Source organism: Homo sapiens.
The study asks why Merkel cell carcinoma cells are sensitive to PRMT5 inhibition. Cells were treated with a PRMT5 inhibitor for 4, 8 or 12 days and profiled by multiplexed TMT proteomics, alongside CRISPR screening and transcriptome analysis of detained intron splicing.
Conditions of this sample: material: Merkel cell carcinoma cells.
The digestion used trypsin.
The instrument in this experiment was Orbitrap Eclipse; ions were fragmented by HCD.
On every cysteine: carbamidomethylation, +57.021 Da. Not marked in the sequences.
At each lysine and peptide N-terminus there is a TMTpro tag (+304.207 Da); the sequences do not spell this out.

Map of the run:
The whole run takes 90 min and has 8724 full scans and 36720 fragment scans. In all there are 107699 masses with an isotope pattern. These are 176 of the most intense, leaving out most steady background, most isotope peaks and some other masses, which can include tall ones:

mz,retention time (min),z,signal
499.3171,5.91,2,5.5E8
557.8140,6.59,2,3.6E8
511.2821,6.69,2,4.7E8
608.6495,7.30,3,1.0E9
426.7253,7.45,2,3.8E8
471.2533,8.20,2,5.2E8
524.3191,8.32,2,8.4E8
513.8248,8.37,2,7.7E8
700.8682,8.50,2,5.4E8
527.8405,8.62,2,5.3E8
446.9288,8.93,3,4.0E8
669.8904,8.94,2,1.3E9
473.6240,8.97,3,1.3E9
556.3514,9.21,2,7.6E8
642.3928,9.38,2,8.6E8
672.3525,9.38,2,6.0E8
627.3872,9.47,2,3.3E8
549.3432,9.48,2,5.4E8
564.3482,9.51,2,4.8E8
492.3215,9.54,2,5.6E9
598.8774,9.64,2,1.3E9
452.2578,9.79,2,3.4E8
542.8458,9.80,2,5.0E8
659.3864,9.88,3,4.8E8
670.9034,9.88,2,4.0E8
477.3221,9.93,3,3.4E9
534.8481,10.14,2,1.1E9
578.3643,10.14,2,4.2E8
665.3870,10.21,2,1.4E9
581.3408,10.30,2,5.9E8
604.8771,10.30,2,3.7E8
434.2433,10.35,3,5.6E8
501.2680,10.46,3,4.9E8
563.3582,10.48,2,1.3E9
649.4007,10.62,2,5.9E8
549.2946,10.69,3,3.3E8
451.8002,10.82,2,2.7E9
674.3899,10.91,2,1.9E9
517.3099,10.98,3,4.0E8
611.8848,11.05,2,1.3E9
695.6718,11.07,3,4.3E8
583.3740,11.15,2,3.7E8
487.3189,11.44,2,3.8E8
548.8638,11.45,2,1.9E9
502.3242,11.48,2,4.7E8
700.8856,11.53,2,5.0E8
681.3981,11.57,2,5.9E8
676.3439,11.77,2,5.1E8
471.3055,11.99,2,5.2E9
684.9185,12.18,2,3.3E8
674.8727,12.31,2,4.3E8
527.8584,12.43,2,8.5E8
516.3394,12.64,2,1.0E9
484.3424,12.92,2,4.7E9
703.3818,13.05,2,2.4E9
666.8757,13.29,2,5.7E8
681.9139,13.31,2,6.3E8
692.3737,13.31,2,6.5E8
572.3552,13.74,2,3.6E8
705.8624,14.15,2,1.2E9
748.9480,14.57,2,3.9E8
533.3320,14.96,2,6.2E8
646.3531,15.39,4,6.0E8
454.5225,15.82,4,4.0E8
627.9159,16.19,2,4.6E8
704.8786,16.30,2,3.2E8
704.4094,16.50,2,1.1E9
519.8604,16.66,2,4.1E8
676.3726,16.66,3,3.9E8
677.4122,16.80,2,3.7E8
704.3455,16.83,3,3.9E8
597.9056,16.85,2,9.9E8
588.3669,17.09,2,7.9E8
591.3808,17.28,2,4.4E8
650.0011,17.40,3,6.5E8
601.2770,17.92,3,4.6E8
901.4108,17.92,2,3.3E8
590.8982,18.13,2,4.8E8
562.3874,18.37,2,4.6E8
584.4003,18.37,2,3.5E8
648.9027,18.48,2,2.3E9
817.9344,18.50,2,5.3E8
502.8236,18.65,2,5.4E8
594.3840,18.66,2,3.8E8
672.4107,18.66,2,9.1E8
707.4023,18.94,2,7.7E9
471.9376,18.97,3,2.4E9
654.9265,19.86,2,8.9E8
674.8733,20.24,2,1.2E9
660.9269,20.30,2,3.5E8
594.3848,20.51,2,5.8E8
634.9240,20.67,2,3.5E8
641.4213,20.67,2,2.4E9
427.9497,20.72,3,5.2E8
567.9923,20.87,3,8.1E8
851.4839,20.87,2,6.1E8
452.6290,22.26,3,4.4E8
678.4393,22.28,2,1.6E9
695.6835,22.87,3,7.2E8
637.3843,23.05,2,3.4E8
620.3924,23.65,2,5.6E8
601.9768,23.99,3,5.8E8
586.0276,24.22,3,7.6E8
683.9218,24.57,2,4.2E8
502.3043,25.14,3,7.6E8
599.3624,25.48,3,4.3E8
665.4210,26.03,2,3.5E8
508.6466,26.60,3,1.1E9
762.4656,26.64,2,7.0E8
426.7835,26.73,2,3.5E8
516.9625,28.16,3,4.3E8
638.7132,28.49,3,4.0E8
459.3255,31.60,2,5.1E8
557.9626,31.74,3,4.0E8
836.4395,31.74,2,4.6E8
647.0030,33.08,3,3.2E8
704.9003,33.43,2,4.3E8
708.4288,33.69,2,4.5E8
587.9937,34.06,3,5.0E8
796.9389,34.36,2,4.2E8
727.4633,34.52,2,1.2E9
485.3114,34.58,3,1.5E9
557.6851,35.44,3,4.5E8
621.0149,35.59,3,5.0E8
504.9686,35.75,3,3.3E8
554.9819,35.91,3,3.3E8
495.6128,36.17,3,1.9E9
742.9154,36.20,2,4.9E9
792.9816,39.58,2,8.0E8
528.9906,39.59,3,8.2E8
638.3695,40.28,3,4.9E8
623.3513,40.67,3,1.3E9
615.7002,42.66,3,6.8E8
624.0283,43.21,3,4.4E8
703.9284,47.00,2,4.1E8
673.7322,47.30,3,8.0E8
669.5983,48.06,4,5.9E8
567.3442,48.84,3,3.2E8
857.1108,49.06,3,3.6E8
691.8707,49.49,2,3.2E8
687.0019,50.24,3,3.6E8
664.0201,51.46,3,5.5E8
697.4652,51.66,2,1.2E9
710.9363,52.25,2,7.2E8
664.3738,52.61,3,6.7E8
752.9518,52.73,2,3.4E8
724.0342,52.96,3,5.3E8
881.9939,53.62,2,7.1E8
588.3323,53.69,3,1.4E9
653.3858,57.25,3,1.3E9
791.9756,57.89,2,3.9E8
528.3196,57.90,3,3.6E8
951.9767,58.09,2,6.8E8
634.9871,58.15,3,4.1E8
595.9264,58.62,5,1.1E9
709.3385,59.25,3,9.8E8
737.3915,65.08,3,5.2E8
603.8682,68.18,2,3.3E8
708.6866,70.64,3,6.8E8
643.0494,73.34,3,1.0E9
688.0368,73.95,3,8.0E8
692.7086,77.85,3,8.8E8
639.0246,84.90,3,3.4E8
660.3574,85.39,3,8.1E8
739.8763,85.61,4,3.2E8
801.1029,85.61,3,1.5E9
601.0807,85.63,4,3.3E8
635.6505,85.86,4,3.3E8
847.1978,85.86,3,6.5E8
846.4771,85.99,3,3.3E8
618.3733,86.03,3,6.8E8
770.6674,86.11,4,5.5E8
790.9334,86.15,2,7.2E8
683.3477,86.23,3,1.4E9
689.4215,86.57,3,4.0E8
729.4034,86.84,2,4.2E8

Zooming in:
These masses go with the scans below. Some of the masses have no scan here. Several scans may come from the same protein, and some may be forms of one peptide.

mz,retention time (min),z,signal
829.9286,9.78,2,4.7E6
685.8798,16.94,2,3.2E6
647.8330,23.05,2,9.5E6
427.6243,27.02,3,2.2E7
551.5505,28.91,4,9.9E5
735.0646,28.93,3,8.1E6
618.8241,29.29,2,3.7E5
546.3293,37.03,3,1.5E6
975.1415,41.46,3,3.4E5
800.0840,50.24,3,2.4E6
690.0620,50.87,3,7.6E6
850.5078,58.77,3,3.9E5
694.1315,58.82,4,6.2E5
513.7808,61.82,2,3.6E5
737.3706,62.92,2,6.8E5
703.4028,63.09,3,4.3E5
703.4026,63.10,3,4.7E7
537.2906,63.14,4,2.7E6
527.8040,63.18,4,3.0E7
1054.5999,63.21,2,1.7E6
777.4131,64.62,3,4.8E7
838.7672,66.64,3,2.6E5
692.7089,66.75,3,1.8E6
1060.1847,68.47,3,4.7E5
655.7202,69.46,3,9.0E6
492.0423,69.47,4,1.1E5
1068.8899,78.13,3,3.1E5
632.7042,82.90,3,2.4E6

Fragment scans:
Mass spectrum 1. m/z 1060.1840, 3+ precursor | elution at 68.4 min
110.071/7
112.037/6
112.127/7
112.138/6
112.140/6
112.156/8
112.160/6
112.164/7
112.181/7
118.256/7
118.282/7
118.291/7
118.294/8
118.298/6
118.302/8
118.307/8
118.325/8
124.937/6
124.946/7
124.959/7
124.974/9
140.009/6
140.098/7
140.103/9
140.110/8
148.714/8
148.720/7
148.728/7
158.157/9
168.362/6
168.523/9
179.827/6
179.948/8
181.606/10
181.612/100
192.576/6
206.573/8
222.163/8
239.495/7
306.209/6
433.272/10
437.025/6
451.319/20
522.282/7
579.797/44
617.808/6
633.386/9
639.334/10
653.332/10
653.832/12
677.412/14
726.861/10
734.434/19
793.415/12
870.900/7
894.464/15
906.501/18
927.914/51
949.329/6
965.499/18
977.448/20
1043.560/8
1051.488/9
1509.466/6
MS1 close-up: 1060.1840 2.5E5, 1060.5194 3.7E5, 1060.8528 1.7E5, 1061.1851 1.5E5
Ranking: {"QVTCLHDFFGDDDVFIACGPEK": "confident"}
Source protein: Neuronal migration protein doublecortin (DCX, O43602)
Fragment matches:
mz,ion
451.319,y1 +K
677.412,y3 +PE
734.434,y4 +G
894.464,y5 +C
965.499,y6 +A
433.272,b1 +Q
633.386,b3 +VT
793.415,b4 +C
906.501,b5 +L
1043.560,b6 +H
522.282,b6^2
579.797,b7^2 +D
653.332,b8^2 +F
726.861,b9^2 +F
927.914,b13^2
977.448,b14^2 +V
110.071,H immonium
653.832,b8^2 13C

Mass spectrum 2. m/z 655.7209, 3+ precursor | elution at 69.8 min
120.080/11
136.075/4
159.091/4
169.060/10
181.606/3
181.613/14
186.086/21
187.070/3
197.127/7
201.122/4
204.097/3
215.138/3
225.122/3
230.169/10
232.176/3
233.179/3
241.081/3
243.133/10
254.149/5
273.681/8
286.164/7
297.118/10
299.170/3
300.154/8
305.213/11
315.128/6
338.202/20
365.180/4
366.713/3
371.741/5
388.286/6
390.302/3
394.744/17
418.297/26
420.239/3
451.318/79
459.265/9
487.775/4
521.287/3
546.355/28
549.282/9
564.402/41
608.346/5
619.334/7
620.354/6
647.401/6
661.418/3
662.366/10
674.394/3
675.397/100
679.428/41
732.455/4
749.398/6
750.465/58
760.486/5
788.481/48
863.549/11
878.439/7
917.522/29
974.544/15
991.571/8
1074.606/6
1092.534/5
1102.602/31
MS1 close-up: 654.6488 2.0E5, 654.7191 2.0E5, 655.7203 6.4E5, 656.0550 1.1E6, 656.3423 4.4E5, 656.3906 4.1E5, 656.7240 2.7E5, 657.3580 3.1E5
Ranking: {"LQELEGQIADLK": "confident"}
Source protein: Chromosome-associated kinesin KIF4A (KIF4A, O95239) (or a close relative)
Fragment matches:
mz,ion
451.318,y1 +K
564.402,y2 +L
679.428,y3 +D
750.465,y4 +A
863.549,y5 +I
418.297,b1 +L
546.355,b2 +Q
675.397,b3 +E
788.481,b4 +L
917.522,b5 +E
974.544,b6 +G
1102.602,b7 +Q
661.418,y3-18
732.455,y4-18
390.302,a1
647.401,a3
760.486,a4
1074.606,a7
169.060,int. EG-18
186.086,int. GQ
187.070,int. EG
215.138,int. EL-28
225.122,int. EL-18
243.133,int. EL
297.118,int. EGQ-18
299.170,int. GQI
300.154,int. LEG
315.128,int. EGQ
305.213,whole tag

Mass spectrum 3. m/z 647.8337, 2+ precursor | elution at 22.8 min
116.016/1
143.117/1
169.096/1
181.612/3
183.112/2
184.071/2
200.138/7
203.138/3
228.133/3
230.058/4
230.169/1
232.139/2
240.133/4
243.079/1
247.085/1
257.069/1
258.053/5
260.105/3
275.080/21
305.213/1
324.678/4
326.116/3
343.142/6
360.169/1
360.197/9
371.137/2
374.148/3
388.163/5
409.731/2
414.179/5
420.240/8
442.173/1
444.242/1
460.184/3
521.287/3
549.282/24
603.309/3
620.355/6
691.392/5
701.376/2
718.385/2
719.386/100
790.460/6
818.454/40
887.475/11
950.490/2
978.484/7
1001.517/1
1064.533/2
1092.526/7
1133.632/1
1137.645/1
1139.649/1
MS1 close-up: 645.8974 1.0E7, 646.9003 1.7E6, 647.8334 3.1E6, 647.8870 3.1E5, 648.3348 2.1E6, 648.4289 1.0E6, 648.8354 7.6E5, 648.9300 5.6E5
Ranking: {"DEVAVCNLA": "confident"}
Source protein: Ribonucleoside-diphosphate reductase large subunit (RRM1, P23921)
Fragment matches:
mz,ion
203.138,y2 +LA
420.240,b1 +D
549.282,b2 +E
719.386,b4 +VA
818.454,b5 +V
978.484,b6 +C
1092.526,b7 +N
460.184,y4-17
701.376,b4-18
521.287,a2
620.355,a3
691.392,a4
790.460,a5
950.490,a6
1064.533,a7
200.138,int. NL-28
228.133,int. NL
247.085,int. CN-28
260.105,int. VC
275.080,int. CN
374.148,int. VCN
388.163,int. CNL
305.213,whole tag

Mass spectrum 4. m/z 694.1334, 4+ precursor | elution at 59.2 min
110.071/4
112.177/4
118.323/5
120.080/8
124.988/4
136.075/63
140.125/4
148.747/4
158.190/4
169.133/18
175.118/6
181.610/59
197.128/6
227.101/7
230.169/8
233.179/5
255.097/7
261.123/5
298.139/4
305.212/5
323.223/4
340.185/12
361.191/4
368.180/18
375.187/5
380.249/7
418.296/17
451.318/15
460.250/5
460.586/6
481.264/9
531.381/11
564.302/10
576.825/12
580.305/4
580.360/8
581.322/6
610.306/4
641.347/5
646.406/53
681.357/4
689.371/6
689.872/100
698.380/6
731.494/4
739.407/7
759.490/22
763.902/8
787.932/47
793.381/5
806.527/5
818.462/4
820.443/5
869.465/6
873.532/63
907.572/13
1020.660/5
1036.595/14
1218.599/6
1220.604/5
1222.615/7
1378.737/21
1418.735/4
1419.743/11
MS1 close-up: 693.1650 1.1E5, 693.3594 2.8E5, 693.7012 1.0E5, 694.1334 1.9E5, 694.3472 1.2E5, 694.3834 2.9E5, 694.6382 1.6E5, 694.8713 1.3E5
Ranking: {"IIDINYYPVPEACLSNKR": "confident"}
Source protein: Ribonucleoside-diphosphate reductase large subunit (RRM1, P23921)
Fragment matches:
mz,ion
175.118,y1 +R
576.825,y7^2
641.347,y8^2 +E
1378.737,y9 +P
689.872,y9^2
460.250,y9^3
739.407,y10^2 +V
787.932,y11^2 +P
869.465,y12^2 +Y
418.296,b1 +I
531.381,b2 +I
646.406,b3 +D
759.490,b4 +I
873.532,b5 +N
1036.595,b6 +Y
681.357,y9-17^2
731.494,a4
169.133,int. PV-28
197.128,int. PV
227.101,int. PE
261.123,int. YP
298.139,int. PEA
136.075,Y immonium
305.212,whole tag
460.586,y9^3 13C

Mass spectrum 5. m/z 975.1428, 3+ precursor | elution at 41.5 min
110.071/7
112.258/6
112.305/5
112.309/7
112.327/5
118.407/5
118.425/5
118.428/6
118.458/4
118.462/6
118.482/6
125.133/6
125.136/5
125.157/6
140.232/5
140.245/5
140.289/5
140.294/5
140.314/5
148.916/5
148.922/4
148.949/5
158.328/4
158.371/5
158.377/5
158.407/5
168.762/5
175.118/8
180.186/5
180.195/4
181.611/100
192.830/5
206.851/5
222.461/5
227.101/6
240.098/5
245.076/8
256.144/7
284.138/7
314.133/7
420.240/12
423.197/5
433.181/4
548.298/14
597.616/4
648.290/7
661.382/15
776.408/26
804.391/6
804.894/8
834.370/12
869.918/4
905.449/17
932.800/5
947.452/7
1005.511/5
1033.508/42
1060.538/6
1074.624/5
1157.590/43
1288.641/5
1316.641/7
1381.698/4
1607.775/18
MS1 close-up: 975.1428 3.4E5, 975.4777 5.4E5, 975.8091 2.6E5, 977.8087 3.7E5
Ranking: {"DQIDEQPWPESHPIIWQSEER": "confident"}
Source protein: Leucine-rich repeat and calponin homology domain-containing protein 2 (LRCH2, Q5VUJ6)
Fragment matches:
mz,ion
175.118,y1 +R
648.290,y5
834.370,y6 +W
947.452,y7 +I
1060.538,y8 +I
1157.590,y9 +P
1607.775,y13
804.391,y13^2
420.240,b1 +D
548.298,b2 +Q
661.382,b3 +I
776.408,b4 +D
905.449,b5 +E
1033.508,b6 +Q
1316.641,b8 +PW
1005.511,a6
1288.641,a8
227.101,int. PE
245.076,int. DE
256.144,int. PW-28
284.138,int. PW
314.133,int. PES
110.071,H immonium
804.894,y13^2 13C

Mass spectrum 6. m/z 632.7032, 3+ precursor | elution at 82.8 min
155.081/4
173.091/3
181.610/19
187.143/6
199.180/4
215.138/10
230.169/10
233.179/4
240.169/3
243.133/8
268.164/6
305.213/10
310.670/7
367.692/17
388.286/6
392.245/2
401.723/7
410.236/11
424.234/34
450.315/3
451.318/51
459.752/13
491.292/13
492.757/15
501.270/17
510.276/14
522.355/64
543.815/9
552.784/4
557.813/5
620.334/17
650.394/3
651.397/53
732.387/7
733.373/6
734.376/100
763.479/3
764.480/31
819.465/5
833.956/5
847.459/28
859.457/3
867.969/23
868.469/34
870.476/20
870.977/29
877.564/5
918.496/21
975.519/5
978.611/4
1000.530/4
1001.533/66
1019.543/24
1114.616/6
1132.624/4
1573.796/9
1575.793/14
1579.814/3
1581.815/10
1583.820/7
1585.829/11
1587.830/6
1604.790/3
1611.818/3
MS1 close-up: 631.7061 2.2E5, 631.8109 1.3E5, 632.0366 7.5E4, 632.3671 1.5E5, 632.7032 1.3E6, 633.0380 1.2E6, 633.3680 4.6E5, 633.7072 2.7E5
Ranking: {"WENIATILEAK": "confident"}
Source protein: Chromosome-associated kinesin KIF4A (KIF4A, O95239) (or a close relative)
Fragment matches:
mz,ion
451.318,y1 +K
522.355,y2 +A
651.397,y3 +E
764.480,y4 +L
877.564,y5 +I
978.611,y6 +T
491.292,b1 +W
620.334,b2 +E
734.376,b3 +N
847.459,b4 +I
918.496,b5 +A
1019.543,b6 +T
1132.624,b7 +I
1001.533,b6-18
1114.616,b7-18
819.465,a4
155.081,int. AT-18
173.091,int. AT
187.143,int. TI-28
215.138,int. TI
243.133,int. LE
305.213,whole tag

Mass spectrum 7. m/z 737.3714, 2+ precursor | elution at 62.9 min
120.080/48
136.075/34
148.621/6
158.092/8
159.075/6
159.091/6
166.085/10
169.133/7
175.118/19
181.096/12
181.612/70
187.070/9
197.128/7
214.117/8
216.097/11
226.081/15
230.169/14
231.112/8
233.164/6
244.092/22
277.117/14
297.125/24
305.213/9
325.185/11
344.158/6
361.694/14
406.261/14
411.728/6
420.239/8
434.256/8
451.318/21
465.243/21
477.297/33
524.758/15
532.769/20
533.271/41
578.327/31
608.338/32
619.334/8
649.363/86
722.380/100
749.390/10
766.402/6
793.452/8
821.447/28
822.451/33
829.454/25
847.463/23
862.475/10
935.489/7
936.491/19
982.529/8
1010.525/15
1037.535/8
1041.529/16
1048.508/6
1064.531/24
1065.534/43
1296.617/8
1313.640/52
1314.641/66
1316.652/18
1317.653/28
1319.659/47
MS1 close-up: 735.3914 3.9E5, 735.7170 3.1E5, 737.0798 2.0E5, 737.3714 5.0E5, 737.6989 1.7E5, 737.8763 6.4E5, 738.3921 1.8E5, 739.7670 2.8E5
Ranking: {"TAMNVNEIFM": "confident"}
Source protein: Ras-related protein Rab-5C (RAB5C, P51148)
Fragment matches:
mz,ion
297.125,y2 +FM
406.261,b1 +T
477.297,b2 +A
608.338,b3 +M
722.380,b4 +N
821.447,b5 +V
935.489,b6 +N
1064.531,b7 +E
793.452,a5
120.080,F immonium
305.213,whole tag

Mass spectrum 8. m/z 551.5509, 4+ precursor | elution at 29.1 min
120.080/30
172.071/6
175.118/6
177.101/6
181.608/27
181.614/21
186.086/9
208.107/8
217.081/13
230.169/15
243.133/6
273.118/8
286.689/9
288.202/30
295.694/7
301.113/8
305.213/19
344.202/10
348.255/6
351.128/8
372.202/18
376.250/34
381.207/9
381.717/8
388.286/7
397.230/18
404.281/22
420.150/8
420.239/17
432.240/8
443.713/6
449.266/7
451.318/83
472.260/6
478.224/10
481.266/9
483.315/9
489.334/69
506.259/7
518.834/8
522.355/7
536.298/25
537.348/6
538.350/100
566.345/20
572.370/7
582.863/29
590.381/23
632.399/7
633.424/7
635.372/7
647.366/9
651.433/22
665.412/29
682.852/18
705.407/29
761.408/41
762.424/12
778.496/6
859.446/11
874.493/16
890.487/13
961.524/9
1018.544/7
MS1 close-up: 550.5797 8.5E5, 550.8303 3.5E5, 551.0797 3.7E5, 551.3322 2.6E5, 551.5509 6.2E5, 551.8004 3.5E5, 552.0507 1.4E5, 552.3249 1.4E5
Ranking: {"AITDGQAGFGNDTLSK": "confident"}
Source protein: YTH domain-containing family protein 3 (YTHDF3, Q7Z739)
Fragment matches:
mz,ion
451.318,y1 +K
538.350,y2 +S
651.433,y3 +L
376.250,b1 +A
489.334,b2 +I
590.381,b3 +T
705.407,b4 +D
762.424,b5 +G
890.487,b6 +Q
961.524,b7 +A
1018.544,b8 +G
633.424,y3-18
572.370,b3-18
348.255,a1
172.071,int. GN
186.086,int. GQ
217.081,int. TD
301.113,int. DGQ
120.080,F immonium
305.213,whole tag

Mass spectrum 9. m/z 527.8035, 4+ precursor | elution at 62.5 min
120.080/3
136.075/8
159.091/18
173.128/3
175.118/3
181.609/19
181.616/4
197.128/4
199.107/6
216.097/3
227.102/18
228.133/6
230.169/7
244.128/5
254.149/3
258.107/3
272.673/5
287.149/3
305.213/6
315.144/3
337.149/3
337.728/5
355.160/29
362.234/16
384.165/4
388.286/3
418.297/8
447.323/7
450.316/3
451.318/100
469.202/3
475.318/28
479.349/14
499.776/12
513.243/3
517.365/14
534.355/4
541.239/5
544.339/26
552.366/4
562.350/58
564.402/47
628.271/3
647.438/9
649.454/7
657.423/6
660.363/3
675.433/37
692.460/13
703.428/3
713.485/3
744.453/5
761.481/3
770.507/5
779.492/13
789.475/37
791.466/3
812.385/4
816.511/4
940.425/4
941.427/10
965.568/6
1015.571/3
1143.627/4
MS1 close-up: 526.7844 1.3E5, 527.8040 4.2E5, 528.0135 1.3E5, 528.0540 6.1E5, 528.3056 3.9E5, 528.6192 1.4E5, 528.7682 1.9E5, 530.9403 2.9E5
Ranking: {"GISLNPEQWSQLK": "confident"}
Source protein: Activated RNA polymerase II transcriptional coactivator p15 (SUB1, P53999)
Fragment matches:
mz,ion
451.318,y1 +K
564.402,y2 +L
692.460,y3 +Q
779.492,y4 +S
965.568,y5 +W
660.363,y8^2 +PEQ
362.234,b1 +G
475.318,b2 +I
562.350,b3 +S
675.433,b4 +L
789.475,b5 +N
1015.571,b7 +PE
1143.627,b8 +Q
761.481,y4-18
544.339,b3-18
657.423,b4-18
447.323,a2
534.355,a3
647.438,a4
199.107,int. PE-28
216.097,int. SQ
227.102,int. PE
228.133,int. LN
258.107,int. EQ
287.149,int. QW-28
315.144,int. QW
337.149,int. PEQ-18
355.160,int. PEQ
469.202,int. NPEQ
541.239,int. PEQW
628.271,int. PEQWS
159.091,W immonium
305.213,whole tag

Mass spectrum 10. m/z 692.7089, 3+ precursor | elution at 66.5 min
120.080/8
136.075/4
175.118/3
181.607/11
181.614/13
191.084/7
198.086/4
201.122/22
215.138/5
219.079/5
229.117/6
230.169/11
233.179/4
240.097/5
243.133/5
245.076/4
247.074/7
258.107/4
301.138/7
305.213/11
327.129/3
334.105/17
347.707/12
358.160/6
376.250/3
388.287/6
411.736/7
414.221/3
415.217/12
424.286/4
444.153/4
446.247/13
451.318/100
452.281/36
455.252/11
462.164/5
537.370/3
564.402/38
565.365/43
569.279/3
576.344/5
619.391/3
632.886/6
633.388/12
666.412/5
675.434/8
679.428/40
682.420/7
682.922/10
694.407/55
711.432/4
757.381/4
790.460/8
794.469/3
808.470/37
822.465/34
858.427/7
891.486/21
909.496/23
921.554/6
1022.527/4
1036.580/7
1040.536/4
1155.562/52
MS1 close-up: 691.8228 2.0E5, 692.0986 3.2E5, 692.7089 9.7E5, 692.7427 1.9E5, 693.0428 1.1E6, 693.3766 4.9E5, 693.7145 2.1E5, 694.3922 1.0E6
Ranking: {"FLEQSMDIEDLK": "confident"}
Source protein: Chromosome-associated kinesin KIF4A (KIF4A, O95239) (or a close relative)
Fragment matches:
mz,ion
451.318,y1 +K
564.402,y2 +L
679.428,y3 +D
808.470,y4 +E
921.554,y5 +I
1036.580,y6 +D
452.281,b1 +F
565.365,b2 +L
694.407,b3 +E
822.465,b4 +Q
909.496,b5 +S
1040.536,b6 +M
1155.562,b7 +D
790.460,y4-18
891.486,b5-18
1022.527,b6-18
424.286,a1
537.370,a2
666.412,a3
794.469,a4
191.084,int. SM-28
201.122,int. DI-28
215.138,int. LE-28
219.079,int. SM
229.117,int. DI
240.097,int. EQ-18
243.133,int. LE
245.076,int. ED
247.074,int. MD
258.107,int. EQ
334.105,int. SMD
358.160,int. DIE
462.164,int. QSMD
120.080,F immonium
305.213,whole tag

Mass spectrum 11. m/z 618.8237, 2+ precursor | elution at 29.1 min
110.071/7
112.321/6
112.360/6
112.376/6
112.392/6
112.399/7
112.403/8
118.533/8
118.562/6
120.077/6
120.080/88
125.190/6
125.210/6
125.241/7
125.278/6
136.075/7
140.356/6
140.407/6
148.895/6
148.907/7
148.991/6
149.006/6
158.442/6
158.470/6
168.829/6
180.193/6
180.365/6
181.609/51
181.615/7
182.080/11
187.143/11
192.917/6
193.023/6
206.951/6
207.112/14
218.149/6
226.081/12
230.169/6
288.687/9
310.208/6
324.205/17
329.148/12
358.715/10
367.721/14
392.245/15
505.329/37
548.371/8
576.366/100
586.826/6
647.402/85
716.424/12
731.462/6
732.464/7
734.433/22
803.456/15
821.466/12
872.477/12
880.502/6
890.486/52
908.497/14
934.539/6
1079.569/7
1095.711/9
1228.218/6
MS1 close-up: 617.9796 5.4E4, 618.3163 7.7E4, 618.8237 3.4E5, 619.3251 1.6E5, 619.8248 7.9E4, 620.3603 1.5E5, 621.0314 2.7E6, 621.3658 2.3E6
Ranking: {"SLAASSSFY": "confident"}
Source protein: Mannosyl-oligosaccharide glucosidase (MOGS, Q13724)
Fragment matches:
mz,ion
182.080,y1 +Y
329.148,y2 +F
392.245,b1 +S
505.329,b2 +L
576.366,b3 +A
647.402,b4 +A
734.433,b5 +S
821.466,b6 +S
908.497,b7 +S
716.424,b5-18
803.456,b6-18
890.486,b7-18
548.371,a3
880.502,a7
120.080,F immonium
136.075,Y immonium

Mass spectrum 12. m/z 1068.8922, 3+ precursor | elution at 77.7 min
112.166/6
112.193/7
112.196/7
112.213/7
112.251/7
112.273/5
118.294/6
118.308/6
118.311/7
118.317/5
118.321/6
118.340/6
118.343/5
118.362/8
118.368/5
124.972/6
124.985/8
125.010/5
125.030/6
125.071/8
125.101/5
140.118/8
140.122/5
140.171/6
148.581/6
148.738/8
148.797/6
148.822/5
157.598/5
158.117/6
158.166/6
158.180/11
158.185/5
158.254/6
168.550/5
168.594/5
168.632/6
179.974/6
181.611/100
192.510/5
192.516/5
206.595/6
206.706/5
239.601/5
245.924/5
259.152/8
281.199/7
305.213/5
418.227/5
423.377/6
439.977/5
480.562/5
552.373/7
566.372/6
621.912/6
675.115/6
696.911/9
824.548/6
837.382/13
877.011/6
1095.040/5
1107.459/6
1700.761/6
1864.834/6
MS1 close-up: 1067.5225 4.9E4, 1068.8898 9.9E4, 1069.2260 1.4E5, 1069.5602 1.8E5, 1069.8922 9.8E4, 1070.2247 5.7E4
Ranking: {"SKPPICTLPNFLFEDGESFGQGR": "possible"}
Source protein: TBC domain-containing protein kinase-like protein (TBCK, Q8TEA7), if the peptide is right
Fragment matches:
mz,ion
837.382,y8
824.548,b2 +SK
566.372,b5^2 +PPI
696.911,b7^2 +CT
305.213,whole tag

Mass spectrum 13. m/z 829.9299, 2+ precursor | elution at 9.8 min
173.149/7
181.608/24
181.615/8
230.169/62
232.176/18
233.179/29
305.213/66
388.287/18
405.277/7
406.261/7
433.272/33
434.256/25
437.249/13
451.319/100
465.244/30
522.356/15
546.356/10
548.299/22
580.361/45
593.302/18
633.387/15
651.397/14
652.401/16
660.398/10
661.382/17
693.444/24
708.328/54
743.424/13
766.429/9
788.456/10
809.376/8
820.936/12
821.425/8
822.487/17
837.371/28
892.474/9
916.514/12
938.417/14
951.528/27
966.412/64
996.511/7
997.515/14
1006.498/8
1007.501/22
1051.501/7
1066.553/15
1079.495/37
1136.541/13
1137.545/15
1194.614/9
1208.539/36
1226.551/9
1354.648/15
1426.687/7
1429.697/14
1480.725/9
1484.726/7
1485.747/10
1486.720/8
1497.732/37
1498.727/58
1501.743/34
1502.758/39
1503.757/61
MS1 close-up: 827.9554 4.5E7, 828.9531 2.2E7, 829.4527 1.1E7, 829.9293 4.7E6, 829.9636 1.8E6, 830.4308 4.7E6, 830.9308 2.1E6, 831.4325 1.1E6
Ranking: {"CQDEELEK": "confident"}
Source protein: Chromosome-associated kinesin KIF4A (KIF4A, O95239) (or a close relative)
Fragment matches:
mz,ion
451.319,y1 +K
580.361,y2 +E
693.444,y3 +L
822.487,y4 +E
951.528,y5 +E
1066.553,y6 +D
1194.614,y7 +Q
465.244,b1 +C
593.302,b2 +Q
708.328,b3 +D
837.371,b4 +E
966.412,b5 +E
1079.495,b6 +L
1208.539,b7 +E
437.249,a1
809.376,a4
938.417,a5
1051.501,a6
305.213,whole tag

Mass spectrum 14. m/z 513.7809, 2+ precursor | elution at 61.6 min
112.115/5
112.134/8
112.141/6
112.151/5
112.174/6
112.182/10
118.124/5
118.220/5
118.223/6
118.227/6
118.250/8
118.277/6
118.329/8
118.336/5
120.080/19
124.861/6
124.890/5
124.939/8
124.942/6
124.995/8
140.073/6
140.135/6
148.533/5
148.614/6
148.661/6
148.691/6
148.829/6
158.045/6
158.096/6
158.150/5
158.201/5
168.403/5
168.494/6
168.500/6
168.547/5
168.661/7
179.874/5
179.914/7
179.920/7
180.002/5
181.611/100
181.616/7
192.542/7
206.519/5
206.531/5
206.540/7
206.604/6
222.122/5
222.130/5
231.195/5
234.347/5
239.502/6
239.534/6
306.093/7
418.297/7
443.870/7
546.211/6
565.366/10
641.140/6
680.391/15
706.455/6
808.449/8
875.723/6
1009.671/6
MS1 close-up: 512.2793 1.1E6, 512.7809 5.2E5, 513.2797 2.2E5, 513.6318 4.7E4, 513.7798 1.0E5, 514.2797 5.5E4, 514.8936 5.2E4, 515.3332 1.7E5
Ranking: no peptide assigned

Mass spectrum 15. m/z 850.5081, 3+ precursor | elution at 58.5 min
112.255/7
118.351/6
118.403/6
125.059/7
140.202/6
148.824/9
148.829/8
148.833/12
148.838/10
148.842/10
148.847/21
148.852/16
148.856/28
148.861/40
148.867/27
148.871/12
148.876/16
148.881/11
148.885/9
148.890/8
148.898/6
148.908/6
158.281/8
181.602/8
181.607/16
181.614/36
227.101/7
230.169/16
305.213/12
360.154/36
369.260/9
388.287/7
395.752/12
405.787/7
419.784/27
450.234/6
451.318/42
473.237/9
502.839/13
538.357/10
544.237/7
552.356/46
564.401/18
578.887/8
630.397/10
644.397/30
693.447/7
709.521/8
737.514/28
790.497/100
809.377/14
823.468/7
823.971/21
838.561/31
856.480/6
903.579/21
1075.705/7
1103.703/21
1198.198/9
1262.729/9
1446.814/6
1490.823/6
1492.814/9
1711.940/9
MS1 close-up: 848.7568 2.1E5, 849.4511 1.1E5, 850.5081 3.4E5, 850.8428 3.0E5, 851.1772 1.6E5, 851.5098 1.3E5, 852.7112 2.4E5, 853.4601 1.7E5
Ranking: {"KTPPAPSPFDLPELK": "confident"}
Source protein: Chromosome-associated kinesin KIF4A (KIF4A, O95239)
Fragment matches:
mz,ion
451.318,y1 +K
564.401,y2 +L
693.447,y3 +E
790.497,y4 +P
395.752,y4^2
903.579,y5 +L
1262.729,y8 +PFD
1446.814,y10 +PS
1711.940,y13 +PPA
856.480,y13^2
737.514,b1 +K
369.260,b1^2
838.561,b2 +T
419.784,b2^2
1103.703,b5 +PPA
552.356,b5^2
644.397,b7^2 +PS
823.971,b10^2 +PFD
709.521,a1
1075.705,a5
227.101,int. PE
360.154,int. PFD
450.234,int. PPAPS
473.237,int. PFDL
544.237,int. PSPFD
305.213,whole tag

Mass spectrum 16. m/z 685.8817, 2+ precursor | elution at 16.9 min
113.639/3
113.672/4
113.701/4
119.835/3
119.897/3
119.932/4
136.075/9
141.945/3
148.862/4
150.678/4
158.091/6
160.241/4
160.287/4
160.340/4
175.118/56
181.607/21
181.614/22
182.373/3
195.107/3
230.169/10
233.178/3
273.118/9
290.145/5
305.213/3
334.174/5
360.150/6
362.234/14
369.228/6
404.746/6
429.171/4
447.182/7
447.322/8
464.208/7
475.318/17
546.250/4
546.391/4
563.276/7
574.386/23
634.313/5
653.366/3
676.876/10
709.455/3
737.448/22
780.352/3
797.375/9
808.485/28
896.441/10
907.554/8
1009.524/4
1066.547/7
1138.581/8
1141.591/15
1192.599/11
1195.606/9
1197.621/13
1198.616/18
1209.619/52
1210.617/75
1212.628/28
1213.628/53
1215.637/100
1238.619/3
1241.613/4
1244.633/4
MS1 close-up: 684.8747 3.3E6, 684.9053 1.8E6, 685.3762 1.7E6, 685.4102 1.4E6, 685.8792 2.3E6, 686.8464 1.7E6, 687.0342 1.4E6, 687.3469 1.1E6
Ranking: {"GIVYAVSSDR": "confident"}
Source protein: Neuronal migration protein doublecortin (DCX, O43602)
Fragment matches:
mz,ion
175.118,y1 +R
290.145,y2 +D
464.208,y4 +SS
563.276,y5 +V
634.313,y6 +A
797.375,y7 +Y
896.441,y8 +V
1009.524,y9 +I
362.234,b1 +G
475.318,b2 +I
574.386,b3 +V
737.448,b4 +Y
808.485,b5 +A
907.554,b6 +V
158.091,y1-17
273.118,y2-17
360.150,y3-17
447.182,y4-17
546.250,y5-17
780.352,y7-17
447.322,a2
546.391,a3
709.455,a4
676.876,precursor-18^2
334.174,int. VYA
136.075,Y immonium
305.213,whole tag

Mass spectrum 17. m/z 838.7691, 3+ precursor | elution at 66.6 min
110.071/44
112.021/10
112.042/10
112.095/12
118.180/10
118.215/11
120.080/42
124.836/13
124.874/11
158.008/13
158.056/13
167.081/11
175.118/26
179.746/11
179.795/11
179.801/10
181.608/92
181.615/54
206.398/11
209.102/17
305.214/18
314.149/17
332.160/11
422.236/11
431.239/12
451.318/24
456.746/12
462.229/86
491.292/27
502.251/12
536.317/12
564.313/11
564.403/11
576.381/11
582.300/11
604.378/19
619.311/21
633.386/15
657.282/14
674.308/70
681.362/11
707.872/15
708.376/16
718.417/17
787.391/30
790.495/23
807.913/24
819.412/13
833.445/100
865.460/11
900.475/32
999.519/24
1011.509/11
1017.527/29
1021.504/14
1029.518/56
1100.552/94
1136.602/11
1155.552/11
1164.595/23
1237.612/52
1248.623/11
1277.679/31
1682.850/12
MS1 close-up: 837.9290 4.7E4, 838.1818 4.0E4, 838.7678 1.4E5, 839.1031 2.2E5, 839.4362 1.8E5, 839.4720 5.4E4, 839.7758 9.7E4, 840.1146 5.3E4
Ranking: {"WLNDPSFIHAELIPDSAER": "confident"}
Source protein: Semaphorin-3F (SEMA3F, Q13275)
Fragment matches:
mz,ion
175.118,y1 +R
462.229,y4 +SAE
674.308,y6 +PD
787.391,y7 +I
900.475,y8 +L
1029.518,y9 +E
1100.552,y10 +A
1237.612,y11 +H
619.311,y11^2
491.292,b1 +W
604.378,b2 +L
718.417,b3 +N
833.445,b4 +D
1017.527,b6 +PS
1164.595,b7 +F
1277.679,b8 +I
707.872,b9^2 +H
807.913,b11^2 +AE
657.282,y6-17
1011.509,y9-18
999.519,b6-18
576.381,a2
1136.602,a7
209.102,int. HA
314.149,int. PSF-18
332.160,int. PSF
582.300,int. PSFIH
110.071,H immonium
120.080,F immonium
305.214,whole tag
708.376,b9^2 13C

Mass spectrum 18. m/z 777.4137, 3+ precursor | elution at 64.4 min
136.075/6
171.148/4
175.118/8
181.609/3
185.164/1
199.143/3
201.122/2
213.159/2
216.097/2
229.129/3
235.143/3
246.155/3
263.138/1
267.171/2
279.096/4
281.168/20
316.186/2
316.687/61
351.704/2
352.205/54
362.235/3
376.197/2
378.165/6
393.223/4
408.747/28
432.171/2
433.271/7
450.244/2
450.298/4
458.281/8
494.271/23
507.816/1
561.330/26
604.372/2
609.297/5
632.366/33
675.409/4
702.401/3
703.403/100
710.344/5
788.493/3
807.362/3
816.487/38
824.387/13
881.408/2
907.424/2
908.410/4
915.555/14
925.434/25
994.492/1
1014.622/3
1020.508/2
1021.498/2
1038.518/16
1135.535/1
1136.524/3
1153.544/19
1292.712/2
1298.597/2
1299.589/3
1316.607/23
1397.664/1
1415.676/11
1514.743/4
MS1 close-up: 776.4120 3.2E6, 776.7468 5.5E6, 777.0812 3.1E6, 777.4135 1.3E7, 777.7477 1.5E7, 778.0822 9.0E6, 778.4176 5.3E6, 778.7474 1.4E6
Ranking: {"GAQAAIVVYDITNTDTFAR": "confident"}
Source protein: Ras-related protein Rab-5C (RAB5C, P51148)
Fragment matches:
mz,ion
175.118,y1 +R
246.155,y2 +A
393.223,y3 +F
494.271,y4 +T
609.297,y5 +D
710.344,y6 +T
824.387,y7 +N
925.434,y8 +T
1038.518,y9 +I
1153.544,y10 +D
1316.607,y11 +Y
1415.676,y12 +V
1514.743,y13 +V
362.235,b1 +G
433.271,b2 +A
561.330,b3 +Q
632.366,b4 +A
703.403,b5 +A
816.487,b6 +I
915.555,b7 +V
1014.622,b8 +V
1292.712,b10 +YD
229.129,y2-17
376.197,y3-17
807.362,y7-17
907.424,y8-18
908.410,y8-17
1020.508,y9-18
1021.498,y9-17
1135.535,y10-18
1136.524,y10-17
1298.597,y11-18
1299.589,y11-17
1397.664,y12-18
604.372,a4
675.409,a5
788.493,a6
171.148,int. VV-28
185.164,int. IV-28
199.143,int. VV
213.159,int. IV
216.097,int. TN
235.143,int. VY-28
263.138,int. VY
279.096,int. YD
378.165,int. VYD
432.171,int. TNTD
136.075,Y immonium

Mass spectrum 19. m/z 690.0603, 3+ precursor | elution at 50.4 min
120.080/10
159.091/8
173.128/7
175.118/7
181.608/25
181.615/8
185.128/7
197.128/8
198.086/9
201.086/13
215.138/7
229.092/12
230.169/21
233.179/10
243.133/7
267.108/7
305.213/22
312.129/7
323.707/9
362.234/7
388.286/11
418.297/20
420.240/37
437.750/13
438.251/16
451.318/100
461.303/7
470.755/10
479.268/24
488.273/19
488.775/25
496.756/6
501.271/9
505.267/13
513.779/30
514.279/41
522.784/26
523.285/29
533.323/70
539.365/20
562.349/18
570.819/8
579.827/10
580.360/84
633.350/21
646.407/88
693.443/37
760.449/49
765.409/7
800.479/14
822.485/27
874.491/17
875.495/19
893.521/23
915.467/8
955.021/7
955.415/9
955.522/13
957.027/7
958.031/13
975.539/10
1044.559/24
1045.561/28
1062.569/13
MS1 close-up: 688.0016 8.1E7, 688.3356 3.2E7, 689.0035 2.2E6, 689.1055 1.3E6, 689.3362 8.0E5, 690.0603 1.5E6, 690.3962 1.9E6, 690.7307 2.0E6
Ranking: {"DIINNTSLAELEK": "confident"}
Source protein: Poly(A)-specific ribonuclease PARN (PARN, O95453)
Fragment matches:
mz,ion
451.318,y1 +K
580.360,y2 +E
693.443,y3 +L
822.485,y4 +E
893.521,y5 +A
420.240,b1 +D
533.323,b2 +I
646.407,b3 +I
760.449,b4 +N
874.491,b5 +N
975.539,b6 +T
1062.569,b7 +S
562.349,y2-18
1044.559,b7-18
185.128,int. LA
201.086,int. AE
215.138,int. EL-28
229.092,int. NN
243.133,int. EL
305.213,whole tag
875.495,b5 13C
1045.561,b7-18 13C

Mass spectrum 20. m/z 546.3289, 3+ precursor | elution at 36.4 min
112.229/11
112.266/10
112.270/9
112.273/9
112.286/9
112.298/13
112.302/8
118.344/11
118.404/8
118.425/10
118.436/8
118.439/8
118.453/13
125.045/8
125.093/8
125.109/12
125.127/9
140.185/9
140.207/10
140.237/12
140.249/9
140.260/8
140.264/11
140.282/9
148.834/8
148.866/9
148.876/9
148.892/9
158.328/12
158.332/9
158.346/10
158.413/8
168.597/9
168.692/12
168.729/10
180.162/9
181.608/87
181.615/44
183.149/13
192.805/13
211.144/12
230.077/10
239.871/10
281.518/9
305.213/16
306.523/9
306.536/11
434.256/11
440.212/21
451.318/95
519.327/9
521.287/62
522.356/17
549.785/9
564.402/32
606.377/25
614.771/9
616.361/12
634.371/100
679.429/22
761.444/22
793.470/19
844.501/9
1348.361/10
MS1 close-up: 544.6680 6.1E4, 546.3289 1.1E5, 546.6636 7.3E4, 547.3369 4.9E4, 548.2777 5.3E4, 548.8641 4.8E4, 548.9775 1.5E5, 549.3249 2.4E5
Ranking: {"ESIPLNDLK": "confident"}
Source protein: TBC domain-containing protein kinase-like protein (TBCK, Q8TEA7)
Fragment matches:
mz,ion
451.318,y1 +K
564.402,y2 +L
679.429,y3 +D
793.470,y4 +N
434.256,b1 +E
521.287,b2 +S
634.371,b3 +I
844.501,b5 +PL
616.361,b3-18
606.377,a3
440.212,int. PLND
305.213,whole tag

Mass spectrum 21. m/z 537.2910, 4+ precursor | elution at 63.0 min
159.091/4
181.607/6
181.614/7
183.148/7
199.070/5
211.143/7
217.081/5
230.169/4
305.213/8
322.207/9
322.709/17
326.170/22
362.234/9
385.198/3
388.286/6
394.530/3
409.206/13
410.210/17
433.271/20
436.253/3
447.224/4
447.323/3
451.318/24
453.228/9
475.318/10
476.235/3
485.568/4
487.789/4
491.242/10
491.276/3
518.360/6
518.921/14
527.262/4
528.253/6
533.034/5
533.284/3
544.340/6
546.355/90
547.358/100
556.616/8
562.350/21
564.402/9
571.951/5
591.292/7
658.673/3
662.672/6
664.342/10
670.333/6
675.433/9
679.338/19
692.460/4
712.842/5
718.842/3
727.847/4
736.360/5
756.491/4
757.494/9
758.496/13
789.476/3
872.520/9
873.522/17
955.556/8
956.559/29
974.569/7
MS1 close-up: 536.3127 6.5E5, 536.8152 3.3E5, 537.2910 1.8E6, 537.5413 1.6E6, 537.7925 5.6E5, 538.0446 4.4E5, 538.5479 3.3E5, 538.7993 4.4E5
Relative to scan 9, this peptide measures about 37.95 Da heavier. The peaks in common include scan 9's b1, b2, b3, b4, b5, y1, y2 and y3. Moved by the same mass, divided by the ion's charge: that scan's y8^2 to 679.338.
Ranking: {"GISLNPEQWSQLK, carrying a calcium ion in place of two protons (+37.947 Da) at an undetermined site": "probable"}
Source protein: Activated RNA polymerase II transcriptional coactivator p15 (SUB1, P53999)
Fragment matches:
mz,ion
451.318,y1 +K
564.402,y2 +L
692.460,y3 +Q
679.338,y8^2
736.360,y9^2 +N
362.234,b1 +G
475.318,b2 +I
562.350,b3 +S
675.433,b4 +L
789.476,b5 +N
670.333,y8-18^2
727.847,y9-17^2
544.340,b3-18
447.323,a2
533.034,precursor-17^4
159.091,W immonium
305.213,whole tag
533.284,precursor-17^4 13C

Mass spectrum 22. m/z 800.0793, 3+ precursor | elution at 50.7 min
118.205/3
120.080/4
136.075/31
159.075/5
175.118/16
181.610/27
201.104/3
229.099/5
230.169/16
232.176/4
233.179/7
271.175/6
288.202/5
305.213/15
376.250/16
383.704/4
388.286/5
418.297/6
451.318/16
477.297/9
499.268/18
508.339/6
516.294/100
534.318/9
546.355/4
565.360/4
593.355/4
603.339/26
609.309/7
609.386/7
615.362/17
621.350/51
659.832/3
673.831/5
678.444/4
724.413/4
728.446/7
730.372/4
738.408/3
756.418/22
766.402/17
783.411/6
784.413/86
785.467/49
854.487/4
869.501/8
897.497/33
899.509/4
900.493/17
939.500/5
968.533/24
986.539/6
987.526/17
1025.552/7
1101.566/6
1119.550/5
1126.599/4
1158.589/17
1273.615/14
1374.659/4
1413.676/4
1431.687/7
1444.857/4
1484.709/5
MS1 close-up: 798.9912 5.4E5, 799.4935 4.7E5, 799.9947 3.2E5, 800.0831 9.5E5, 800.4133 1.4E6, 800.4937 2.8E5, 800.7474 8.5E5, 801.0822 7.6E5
Ranking: {"ATGSYIAGTNGNSN[Deamidated]GLVPMLR": "confident"}
Source protein: Ribonucleoside-diphosphate reductase large subunit (RRM1, P23921)
Fragment matches:
mz,ion
175.118,y1 +R
288.202,y2 +L
516.294,y4 +PM
615.362,y5 +V
728.446,y6 +L
785.467,y7 +G
900.493,y8 +N[Deamidated]
987.526,y9 +S
1101.566,y10 +N
1158.589,y11 +G
376.250,b1 +A
477.297,b2 +T
534.318,b3 +G
621.350,b4 +S
784.413,b5 +Y
897.497,b6 +I
968.533,b7 +A
1025.552,b8 +G
1126.599,b9 +T
271.175,y2-17
499.268,y4-17
1413.676,y14-17
1484.709,y15-17
603.339,b4-18
766.402,b5-18
593.355,a4
756.418,a5
869.501,a6
159.075,int. TG
201.104,int. PM-28
229.099,int. PM
136.075,Y immonium
305.213,whole tag

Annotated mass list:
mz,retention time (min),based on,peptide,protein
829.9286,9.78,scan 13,CQDEELEK,KIF4A (or a close relative)
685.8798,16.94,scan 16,GIVYAVSSDR,DCX
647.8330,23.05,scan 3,DEVAVCNLA,RRM1
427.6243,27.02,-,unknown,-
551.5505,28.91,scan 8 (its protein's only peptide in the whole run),AITDGQAGFGNDTLSK,YTHDF3 (rests on one peptide)
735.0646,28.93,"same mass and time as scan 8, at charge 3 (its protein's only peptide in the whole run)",AITDGQAGFGNDTLSK,YTHDF3 (rests on one peptide)
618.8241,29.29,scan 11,SLAASSSFY,MOGS
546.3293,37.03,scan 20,ESIPLNDLK,TBCK
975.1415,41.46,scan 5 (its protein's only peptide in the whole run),DQIDEQPWPESHPIIWQSEER,LRCH2 (rests on one peptide)
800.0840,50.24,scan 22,ATGSYIAGTNGNSN[Deamidated]GLVPMLR,RRM1
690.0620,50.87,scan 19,DIINNTSLAELEK,PARN
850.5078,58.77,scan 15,KTPPAPSPFDLPELK,KIF4A
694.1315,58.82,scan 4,IIDINYYPVPEACLSNKR,RRM1
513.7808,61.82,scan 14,unknown,-
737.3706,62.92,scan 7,TAMNVNEIFM,RAB5C
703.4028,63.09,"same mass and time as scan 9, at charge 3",GISLNPEQWSQLK,SUB1
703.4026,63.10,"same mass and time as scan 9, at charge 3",GISLNPEQWSQLK,SUB1
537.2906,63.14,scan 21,GISLNPEQWSQLK + a calcium ion in place of two protons (+37.947 Da) (site open),SUB1
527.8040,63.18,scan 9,GISLNPEQWSQLK,SUB1
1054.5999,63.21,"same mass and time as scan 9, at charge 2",GISLNPEQWSQLK,SUB1
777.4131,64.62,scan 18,GAQAAIVVYDITNTDTFAR,RAB5C
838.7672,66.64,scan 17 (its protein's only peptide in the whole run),WLNDPSFIHAELIPDSAER,SEMA3F (rests on one peptide)
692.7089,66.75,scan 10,FLEQSMDIEDLK,KIF4A (or a close relative)
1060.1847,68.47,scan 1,QVTCLHDFFGDDDVFIACGPEK,DCX
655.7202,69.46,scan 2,LQELEGQIADLK,KIF4A (or a close relative)
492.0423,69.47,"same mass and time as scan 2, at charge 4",LQELEGQIADLK,KIF4A (or a close relative)
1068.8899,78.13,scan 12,SKPPICTLPNFLFEDGESFGQGR (uncertain),"TBCK, if the peptide is right"
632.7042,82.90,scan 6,WENIATILEAK,KIF4A (or a close relative)

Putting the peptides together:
- Scans 1 and 16: 2 peptides of Neuronal migration protein doublecortin (DCX, O43602). These scans cover residues 67-76 and 235-256 of its 365 residues.
- Scans 2, 6, 10, 13 and 15: 5 peptides of Chromosome-associated kinesin KIF4A (KIF4A, O95239). These scans cover residues 602-613, 854-864, 965-972, 1034-1045 and 1180-1194 of its 1232 residues. 4 of the peptides could also come from a close relative.
- Scans 3, 4 and 22: 3 peptides of Ribonucleoside-diphosphate reductase large subunit (RRM1, P23921). These scans cover residues 257-277, 439-447 and 480-497 of its 792 residues.
- Scans 7 and 18: 2 peptides of Ras-related protein Rab-5C (RAB5C, P51148). These scans cover residues 93-111 and 167-176 of its 216 residues.